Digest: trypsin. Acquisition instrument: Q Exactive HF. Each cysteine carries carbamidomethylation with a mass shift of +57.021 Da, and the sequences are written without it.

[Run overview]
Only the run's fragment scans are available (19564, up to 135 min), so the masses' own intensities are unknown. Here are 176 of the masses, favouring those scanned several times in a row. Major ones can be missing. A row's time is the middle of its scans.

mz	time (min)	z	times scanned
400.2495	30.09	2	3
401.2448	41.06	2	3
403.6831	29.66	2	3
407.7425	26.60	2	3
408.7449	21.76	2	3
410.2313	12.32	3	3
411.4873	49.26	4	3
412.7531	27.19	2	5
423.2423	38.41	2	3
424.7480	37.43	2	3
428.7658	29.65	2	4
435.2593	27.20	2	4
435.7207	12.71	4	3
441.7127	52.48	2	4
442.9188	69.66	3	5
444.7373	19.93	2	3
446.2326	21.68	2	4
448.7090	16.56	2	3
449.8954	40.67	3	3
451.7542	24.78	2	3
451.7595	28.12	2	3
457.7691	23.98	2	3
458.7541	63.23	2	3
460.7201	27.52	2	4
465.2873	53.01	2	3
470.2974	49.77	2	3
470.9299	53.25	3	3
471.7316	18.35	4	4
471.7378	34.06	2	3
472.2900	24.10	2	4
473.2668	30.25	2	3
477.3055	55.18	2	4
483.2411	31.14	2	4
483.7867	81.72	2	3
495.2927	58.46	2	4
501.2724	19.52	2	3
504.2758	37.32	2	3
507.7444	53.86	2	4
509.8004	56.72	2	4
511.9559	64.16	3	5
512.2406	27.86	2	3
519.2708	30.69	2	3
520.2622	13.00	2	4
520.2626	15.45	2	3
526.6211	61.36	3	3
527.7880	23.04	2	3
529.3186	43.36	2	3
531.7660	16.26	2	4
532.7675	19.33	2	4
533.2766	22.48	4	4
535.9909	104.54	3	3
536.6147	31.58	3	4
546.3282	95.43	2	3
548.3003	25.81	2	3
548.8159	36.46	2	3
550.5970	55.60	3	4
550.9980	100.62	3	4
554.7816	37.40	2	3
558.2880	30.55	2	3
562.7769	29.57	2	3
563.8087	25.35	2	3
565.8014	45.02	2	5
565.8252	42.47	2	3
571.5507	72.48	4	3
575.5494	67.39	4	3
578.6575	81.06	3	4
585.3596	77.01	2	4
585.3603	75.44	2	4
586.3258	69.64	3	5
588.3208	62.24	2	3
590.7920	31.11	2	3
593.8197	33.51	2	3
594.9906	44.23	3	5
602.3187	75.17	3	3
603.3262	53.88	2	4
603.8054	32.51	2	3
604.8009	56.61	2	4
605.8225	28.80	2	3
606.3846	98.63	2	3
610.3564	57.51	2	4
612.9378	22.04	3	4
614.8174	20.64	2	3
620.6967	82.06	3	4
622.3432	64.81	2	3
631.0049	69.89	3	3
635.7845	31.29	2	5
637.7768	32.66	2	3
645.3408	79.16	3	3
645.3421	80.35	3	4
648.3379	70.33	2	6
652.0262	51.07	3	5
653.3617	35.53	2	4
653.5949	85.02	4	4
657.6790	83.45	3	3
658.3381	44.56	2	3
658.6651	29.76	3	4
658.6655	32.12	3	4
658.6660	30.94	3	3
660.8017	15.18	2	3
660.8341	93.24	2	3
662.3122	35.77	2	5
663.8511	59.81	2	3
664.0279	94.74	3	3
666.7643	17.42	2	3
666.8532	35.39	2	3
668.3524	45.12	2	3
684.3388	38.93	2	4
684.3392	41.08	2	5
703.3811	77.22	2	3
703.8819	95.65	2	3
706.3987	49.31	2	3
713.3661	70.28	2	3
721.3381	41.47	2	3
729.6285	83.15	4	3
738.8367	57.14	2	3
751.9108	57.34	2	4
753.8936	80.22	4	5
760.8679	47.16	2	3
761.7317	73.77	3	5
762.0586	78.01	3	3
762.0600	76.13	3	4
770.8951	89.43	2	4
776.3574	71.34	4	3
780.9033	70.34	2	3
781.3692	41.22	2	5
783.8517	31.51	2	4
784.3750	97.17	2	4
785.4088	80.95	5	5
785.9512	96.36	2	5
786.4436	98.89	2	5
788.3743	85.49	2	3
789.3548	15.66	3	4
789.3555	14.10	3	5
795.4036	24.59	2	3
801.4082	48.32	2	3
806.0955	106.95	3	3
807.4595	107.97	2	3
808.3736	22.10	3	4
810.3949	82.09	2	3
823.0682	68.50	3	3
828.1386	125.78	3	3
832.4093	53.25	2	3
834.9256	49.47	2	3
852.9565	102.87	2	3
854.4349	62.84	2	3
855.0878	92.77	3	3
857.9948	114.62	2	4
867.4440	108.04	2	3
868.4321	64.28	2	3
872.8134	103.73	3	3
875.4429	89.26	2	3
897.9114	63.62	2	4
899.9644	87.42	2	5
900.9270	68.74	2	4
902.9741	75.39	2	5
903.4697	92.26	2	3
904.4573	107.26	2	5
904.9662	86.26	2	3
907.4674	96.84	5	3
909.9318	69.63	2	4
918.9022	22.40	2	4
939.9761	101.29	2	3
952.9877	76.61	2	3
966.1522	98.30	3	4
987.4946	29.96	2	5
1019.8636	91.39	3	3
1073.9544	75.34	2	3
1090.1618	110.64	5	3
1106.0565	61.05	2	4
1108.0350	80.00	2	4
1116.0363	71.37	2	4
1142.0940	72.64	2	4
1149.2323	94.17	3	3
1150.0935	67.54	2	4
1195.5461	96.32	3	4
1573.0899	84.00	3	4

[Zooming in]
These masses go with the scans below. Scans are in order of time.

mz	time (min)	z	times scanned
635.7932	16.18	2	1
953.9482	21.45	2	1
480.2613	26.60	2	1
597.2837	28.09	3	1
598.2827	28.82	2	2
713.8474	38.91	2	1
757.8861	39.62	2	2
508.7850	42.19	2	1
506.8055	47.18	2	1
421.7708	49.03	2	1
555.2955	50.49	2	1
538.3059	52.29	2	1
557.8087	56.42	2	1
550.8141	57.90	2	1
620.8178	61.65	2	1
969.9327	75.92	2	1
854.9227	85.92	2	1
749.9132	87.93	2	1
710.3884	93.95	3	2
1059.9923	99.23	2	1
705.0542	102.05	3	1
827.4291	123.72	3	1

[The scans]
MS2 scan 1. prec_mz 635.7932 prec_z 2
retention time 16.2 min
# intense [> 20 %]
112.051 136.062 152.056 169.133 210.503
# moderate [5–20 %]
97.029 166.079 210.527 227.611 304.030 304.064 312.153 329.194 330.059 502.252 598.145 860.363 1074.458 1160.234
What each peak is: {"502.252": "y4", "860.363": "y8", "1074.458": "y10 +DV", "312.153": "b3 +PVD", "169.133": "a2"}
Sequence: PVDVGGDEPEEK
Est. probability: 0.90

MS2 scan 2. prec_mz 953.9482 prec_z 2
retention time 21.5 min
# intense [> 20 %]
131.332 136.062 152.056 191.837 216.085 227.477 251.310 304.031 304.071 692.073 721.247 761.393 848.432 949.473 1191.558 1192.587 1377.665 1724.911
What each peak is: {"761.393": "y7", "848.432": "y8 +S", "949.473": "y9 +T", "1191.558": "y11 +NQ", "1377.665": "y13 +SV"}
Sequence: ASEGNASVNQTSPAASYPR
Est. probability: 0.90

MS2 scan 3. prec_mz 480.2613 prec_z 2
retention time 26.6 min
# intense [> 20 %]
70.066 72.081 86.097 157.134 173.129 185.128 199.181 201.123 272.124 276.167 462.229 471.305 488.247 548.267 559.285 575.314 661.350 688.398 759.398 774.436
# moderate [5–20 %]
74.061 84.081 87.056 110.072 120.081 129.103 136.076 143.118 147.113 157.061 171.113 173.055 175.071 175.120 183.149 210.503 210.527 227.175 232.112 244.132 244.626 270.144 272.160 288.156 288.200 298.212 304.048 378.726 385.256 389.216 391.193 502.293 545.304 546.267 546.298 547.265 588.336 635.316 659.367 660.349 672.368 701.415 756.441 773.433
What each peak is: {"175.120": "y1 +R", "391.193": "y3 +SE", "462.229": "y4 +A", "575.314": "y5 +L", "688.398": "y6 +I", "173.055": "b2 +DG", "272.124": "b3 +V", "244.132": "a3", "272.160": "internal LAS", "298.212": "internal ILA", "72.081": "imm(V)", "86.097": "imm(L/I)"}
Sequence: DGVILASER
Est. probability: 0.60
Lower-ranked matches: TVSPLAESR 0.25
The fragments do not clearly separate these candidates.

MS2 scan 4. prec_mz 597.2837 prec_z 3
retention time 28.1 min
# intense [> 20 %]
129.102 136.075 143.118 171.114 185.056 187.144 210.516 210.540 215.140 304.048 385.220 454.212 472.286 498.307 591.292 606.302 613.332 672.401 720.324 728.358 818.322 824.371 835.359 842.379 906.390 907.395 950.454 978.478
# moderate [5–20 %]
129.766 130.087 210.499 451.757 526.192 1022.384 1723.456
What each peak is: {"591.292": "y5", "835.359": "y7 +DE", "385.220": "b3 +RID", "498.307": "b4 +L", "613.332": "b5 +D", "728.358": "b6 +D", "129.102": "y1-H2O", "130.087": "y1-NH3", "136.075": "imm(Y)"}
Sequence: RIDLDDNIDEHGSYK
Est. probability: 0.99

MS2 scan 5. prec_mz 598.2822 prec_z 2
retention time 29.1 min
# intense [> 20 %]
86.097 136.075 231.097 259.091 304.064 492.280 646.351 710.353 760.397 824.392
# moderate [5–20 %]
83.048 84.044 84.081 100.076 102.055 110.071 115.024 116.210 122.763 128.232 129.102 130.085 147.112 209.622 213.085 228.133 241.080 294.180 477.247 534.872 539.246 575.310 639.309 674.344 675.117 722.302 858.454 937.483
What each peak is: {"147.112": "y1 +K", "294.180": "y2 +F", "492.280": "y4 +PT", "639.309": "y5 +M(ox)", "710.353": "y6 +A", "824.392": "y7 +N", "937.483": "y8 +I", "259.091": "b2 +EE", "129.102": "y1-H2O", "130.085": "y1-NH3", "646.351": "y6-CH4SO", "760.397": "y7-CH4SO", "241.080": "b2-H2O", "539.246": "b5-H2O", "102.055": "a1", "231.097": "a2", "228.133": "internal IN", "84.044": "imm(E-H2O)", "84.081": "imm(K-NH3)", "86.097": "imm(L/I)"}
Sequence: EEINAM(ox)PTFK
Est. probability: 0.90

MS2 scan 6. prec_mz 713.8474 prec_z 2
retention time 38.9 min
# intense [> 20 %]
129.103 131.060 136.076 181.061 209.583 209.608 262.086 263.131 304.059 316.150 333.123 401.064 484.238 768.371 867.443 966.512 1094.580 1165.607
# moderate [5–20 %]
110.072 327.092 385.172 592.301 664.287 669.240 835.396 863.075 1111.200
What each peak is: {"768.371": "y6", "867.443": "y7 +V", "966.512": "y8 +V", "1094.580": "y9 +Q", "1165.607": "y10 +A", "262.086": "b2 +NM(ox)", "333.123": "b3 +A", "129.103": "y1-H2O", "316.150": "internal VDT", "136.076": "imm(Y)"}
Sequence: NM(ox)AQVVDTLYEK
Est. probability: 0.90

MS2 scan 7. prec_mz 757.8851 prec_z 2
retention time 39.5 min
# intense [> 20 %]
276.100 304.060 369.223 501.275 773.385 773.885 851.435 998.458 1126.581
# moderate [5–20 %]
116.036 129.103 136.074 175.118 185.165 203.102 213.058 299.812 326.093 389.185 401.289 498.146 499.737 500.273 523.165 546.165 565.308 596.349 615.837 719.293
What each peak is: {"175.118": "y1 +R", "369.223": "y3 +PP", "1126.581": "y10", "276.100": "b2 +M(ox)Q", "389.185": "b3 +L"}
Sequence: M(ox)QLSTNVQLDPPR
Est. probability: 0.90

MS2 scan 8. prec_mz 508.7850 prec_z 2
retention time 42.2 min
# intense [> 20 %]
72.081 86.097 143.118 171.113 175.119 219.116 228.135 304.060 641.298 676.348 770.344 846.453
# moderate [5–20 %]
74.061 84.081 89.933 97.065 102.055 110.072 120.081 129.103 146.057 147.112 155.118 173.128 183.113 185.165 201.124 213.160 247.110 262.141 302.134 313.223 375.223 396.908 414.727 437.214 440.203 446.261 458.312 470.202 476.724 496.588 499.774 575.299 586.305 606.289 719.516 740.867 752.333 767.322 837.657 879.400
What each peak is: {"147.112": "y1 +K", "262.141": "y2 +D", "375.223": "y3 +I", "446.261": "y4 +A", "575.299": "y5 +E", "676.348": "y6 +T", "846.453": "y8 +GL", "171.113": "b2 +GL", "228.135": "b3 +G", "129.103": "y1-H2O", "414.727": "y8-H2O^2", "143.118": "a2", "499.774": "parent-H2O^2", "302.134": "internal TEA", "74.061": "imm(T)", "84.081": "imm(K-NH3)", "86.097": "imm(L/I)", "102.055": "imm(E)"}
Sequence: GLGLTEAIDK
Est. probability: 0.99

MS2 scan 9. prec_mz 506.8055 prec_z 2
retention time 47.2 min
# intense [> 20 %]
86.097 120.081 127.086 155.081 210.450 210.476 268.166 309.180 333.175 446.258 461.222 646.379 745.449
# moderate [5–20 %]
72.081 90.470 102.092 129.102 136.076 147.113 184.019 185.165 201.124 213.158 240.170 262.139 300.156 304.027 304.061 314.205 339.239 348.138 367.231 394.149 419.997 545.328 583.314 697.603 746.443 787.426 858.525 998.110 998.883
What each peak is: {"147.113": "y1 +K", "262.139": "y2 +D", "333.175": "y3 +A", "446.258": "y4 +L", "545.328": "y5 +V", "646.379": "y6 +T", "745.449": "y7 +V", "858.525": "y8 +L", "155.081": "b2 +GP", "268.166": "b3 +L", "367.231": "b4 +V", "129.102": "y1-H2O", "127.086": "a2", "240.170": "a3", "339.239": "a4", "185.165": "internal LV-CO", "201.124": "internal VT", "213.158": "internal LV", "300.156": "internal LAD", "314.205": "internal LVT", "72.081": "imm(V)", "86.097": "imm(L/I)"}
Sequence: GPLVTVLADK
Est. probability: 0.99

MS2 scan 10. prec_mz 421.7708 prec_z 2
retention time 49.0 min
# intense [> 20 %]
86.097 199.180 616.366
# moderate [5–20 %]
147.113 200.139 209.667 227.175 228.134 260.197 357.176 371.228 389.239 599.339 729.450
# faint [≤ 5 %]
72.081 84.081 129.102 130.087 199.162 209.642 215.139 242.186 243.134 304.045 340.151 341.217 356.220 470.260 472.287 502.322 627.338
What each peak is: {"147.113": "y1 +K", "260.197": "y2 +L", "389.239": "y3 +E", "502.322": "y4 +I", "616.366": "y5 +N", "729.450": "y6 +I", "227.175": "b2 +LI", "341.217": "b3 +N", "129.102": "y1-H2O", "130.087": "y1-NH3", "242.186": "y2-H2O", "371.228": "y3-H2O", "599.339": "y5-NH3", "356.220": "y6-H2O^2", "199.180": "a2", "200.139": "internal IN-CO", "215.139": "internal IE-CO", "228.134": "internal IN", "243.134": "internal IE", "357.176": "internal NIE", "470.260": "internal INIE", "84.081": "imm(K-NH3)", "86.097": "imm(L/I)"}
Sequence: LINIELK
Est. probability: 0.98

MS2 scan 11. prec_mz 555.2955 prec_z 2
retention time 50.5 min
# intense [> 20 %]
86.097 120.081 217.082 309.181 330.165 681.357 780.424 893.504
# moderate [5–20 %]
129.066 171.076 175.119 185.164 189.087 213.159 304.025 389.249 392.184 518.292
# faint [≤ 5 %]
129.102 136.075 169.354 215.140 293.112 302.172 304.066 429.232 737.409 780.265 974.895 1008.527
What each peak is: {"175.119": "y1 +R", "389.249": "y3 +IT", "518.292": "y4 +E", "681.357": "y5 +Y", "780.424": "y6 +V", "893.504": "y7 +I", "1008.527": "y8 +D", "217.082": "b2 +TD", "330.165": "b3 +I", "429.232": "b4 +V", "189.087": "a2", "302.172": "a3", "185.164": "internal IV-CO", "213.159": "internal IV", "215.140": "internal IT", "293.112": "internal YE", "86.097": "imm(L/I)", "136.075": "imm(Y)"}
Sequence: TDIVYEITR
Est. probability: 0.99

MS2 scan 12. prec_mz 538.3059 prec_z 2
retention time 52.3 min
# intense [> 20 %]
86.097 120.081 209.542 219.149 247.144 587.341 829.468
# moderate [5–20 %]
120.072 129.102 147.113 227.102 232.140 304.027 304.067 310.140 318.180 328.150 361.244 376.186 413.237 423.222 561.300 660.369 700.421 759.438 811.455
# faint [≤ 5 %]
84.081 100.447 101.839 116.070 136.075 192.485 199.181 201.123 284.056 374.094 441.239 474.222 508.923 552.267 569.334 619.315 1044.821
What each peak is: {"147.113": "y1 +K", "361.244": "y3 +TI", "587.341": "y5 +PE", "700.421": "y6 +L", "829.468": "y7 +E", "247.144": "b2 +FV", "376.186": "b3 +E", "129.102": "y1-H2O", "569.334": "y5-H2O", "811.455": "y7-H2O", "219.149": "a2", "227.102": "internal PE", "310.140": "internal PET-H2O", "328.150": "internal PET", "84.081": "imm(K-NH3)", "86.097": "imm(L/I)", "120.081": "imm(F)"}
Sequence: FVELPETIK
Est. probability: 0.99
Likely co-fragmented peptide: VFAVVITDGR [z=2] - y2 232.140, b3 318.180, y5 561.300, y6 660.369, y7 759.438

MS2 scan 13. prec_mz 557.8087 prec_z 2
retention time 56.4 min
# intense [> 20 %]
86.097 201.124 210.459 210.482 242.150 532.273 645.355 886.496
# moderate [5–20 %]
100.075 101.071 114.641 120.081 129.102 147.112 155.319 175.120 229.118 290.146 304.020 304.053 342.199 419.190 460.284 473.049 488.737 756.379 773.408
What each peak is: {"175.120": "y1 +R", "290.146": "y2 +D", "419.190": "y3 +E", "532.273": "y4 +I", "645.355": "y5 +L", "773.408": "y6 +Q", "886.496": "y7 +L", "229.118": "b2 +EV", "342.199": "b3 +L", "756.379": "y6-NH3", "201.124": "a2", "242.150": "internal LQ", "86.097": "imm(L/I)", "101.071": "imm(Q)"}
Sequence: EVLQLIEDR
Est. probability: 0.99

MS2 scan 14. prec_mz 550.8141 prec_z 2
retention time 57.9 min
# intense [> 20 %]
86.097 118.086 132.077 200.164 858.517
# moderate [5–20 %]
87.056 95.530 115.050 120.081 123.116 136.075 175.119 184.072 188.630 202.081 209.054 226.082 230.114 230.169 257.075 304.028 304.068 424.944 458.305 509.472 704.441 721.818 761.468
What each peak is: {"175.119": "y1 +R", "458.305": "y4 +LLG", "704.441": "y6 +FV", "761.468": "y7 +G", "858.517": "y8 +P", "226.082": "b2-NH3", "87.056": "a1", "86.097": "imm(L/I)", "120.081": "imm(F)"}
Sequence: NQPGFVLLGR
Est. probability: 0.99

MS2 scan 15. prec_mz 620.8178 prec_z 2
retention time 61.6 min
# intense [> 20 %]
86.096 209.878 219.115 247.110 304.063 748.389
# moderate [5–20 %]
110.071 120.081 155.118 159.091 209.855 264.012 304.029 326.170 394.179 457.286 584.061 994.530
What each peak is: {"326.170": "y5^2", "748.389": "y6 +P", "994.530": "y8 +FV", "247.110": "b2 +M(ox)V", "394.179": "b3 +F", "219.115": "a2", "120.081": "imm(F)"}
Sequence: M(ox)VFVPVEFEK
Est. probability: 0.90

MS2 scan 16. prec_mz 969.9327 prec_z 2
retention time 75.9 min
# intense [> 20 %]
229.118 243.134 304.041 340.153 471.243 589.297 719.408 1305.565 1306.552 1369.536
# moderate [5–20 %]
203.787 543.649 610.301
What each peak is: {"589.297": "y4", "1369.536": "y10", "243.134": "b2 +LE", "471.243": "b4 +VE", "1305.565": "y10-CH4SO"}
Sequence: LEVEVPDEM(ox)YEPWMR
Est. probability: 0.90

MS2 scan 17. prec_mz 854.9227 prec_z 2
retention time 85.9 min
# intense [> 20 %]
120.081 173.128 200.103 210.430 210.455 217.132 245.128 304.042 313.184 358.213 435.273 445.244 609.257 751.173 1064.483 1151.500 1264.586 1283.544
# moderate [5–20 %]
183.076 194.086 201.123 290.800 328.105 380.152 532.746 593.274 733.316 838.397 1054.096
What each peak is: {"435.273": "y3 +LFR", "838.397": "y6 +CQD", "1064.483": "y8 +PE", "532.746": "y8^2", "1151.500": "y9 +S", "1264.586": "y10 +I", "201.123": "b2 +SI", "445.244": "b4 +PF", "173.128": "a2", "358.213": "internal IPF", "120.081": "imm(F)"}
Sequence: SIPFISPECQDLFR
Est. probability: 0.90

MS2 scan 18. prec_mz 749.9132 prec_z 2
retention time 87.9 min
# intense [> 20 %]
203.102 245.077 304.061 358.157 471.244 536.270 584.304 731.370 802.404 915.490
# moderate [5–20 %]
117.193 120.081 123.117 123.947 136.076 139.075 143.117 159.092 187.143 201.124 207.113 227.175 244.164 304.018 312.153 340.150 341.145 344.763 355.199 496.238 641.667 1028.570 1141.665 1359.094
What each peak is: {"244.164": "y2 +PK", "584.304": "y5 +PDQ", "731.370": "y6 +F", "802.404": "y7 +A", "915.490": "y8 +L", "1028.570": "y9 +I", "1141.665": "y10 +L", "245.077": "b2 +ED", "358.157": "b3 +I", "471.244": "b4 +L", "355.199": "y3-NH3", "340.150": "b3-H2O", "227.175": "internal IL", "341.145": "internal PDQ", "120.081": "imm(F)"}
Sequence: EDILILAFPDQPK
Est. probability: 0.99

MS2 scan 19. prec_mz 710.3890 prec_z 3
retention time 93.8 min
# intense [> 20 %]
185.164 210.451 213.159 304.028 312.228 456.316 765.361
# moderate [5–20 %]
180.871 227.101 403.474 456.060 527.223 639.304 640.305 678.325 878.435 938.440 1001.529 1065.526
What each peak is: {"456.316": "y4", "1065.526": "y9", "213.159": "b2 +LV", "312.228": "b3 +V", "185.164": "a2", "527.223": "internal PEWN", "640.305": "internal PEWNI"}
Sequence: LVVLPEWNINANM(ox)YPVLK
Est. probability: 0.60

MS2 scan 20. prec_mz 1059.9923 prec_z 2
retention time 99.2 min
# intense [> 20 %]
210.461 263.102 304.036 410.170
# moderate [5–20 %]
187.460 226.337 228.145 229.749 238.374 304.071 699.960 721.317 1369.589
What each peak is: {"1369.589": "y11", "263.102": "b2 +DF", "410.170": "b3 +F"}
Sequence: DFFVAAVFENDDLNEVM(ox)K
Est. probability: 0.60

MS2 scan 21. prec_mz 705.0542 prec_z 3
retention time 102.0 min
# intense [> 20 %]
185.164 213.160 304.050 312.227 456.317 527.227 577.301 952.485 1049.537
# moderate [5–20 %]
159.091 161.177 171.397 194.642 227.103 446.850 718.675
What each peak is: {"456.317": "y4", "1049.537": "y9", "213.160": "b2 +LV", "312.227": "b3 +V", "185.164": "a2", "227.103": "internal PE", "527.227": "internal PEWN", "159.091": "imm(W)"}
Sequence: LVVLPEWNINANMYPVLK
Est. probability: 0.60

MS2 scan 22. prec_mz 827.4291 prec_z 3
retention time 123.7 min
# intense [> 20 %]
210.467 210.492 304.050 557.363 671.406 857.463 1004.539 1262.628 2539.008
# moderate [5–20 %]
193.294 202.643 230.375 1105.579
What each peak is: {"557.363": "y5", "671.406": "y6 +N", "857.463": "y8 +GE", "1004.539": "y9 +F", "1262.628": "y11 +EE", "1105.579": "b10"}
Sequence: FNGFEVVLQAIEEFGENPTVIK
Est. probability: 0.90

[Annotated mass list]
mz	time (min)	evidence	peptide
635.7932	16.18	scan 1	PVDVGGDEPEEK
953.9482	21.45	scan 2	ASEGNASVNQTSPAASYPR
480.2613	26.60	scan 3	DGVILASER (uncertain)
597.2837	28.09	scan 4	RIDLDDNIDEHGSYK
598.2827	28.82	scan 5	EEINAM(ox)PTFK
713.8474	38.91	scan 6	NM(ox)AQVVDTLYEK
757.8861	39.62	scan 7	M(ox)QLSTNVQLDPPR
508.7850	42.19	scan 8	GLGLTEAIDK
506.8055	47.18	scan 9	GPLVTVLADK
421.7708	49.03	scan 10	LINIELK
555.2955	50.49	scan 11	TDIVYEITR
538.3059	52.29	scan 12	FVELPETIK
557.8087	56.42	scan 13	EVLQLIEDR
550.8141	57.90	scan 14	NQPGFVLLGR
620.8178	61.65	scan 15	M(ox)VFVPVEFEK
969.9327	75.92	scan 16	LEVEVPDEM(ox)YEPWMR
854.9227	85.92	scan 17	SIPFISPECQDLFR
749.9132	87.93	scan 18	EDILILAFPDQPK
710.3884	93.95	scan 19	LVVLPEWNINANM(ox)YPVLK (uncertain)
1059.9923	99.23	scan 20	DFFVAAVFENDDLNEVM(ox)K (uncertain)
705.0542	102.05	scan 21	LVVLPEWNINANMYPVLK (uncertain)
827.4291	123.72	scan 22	FNGFEVVLQAIEEFGENPTVIK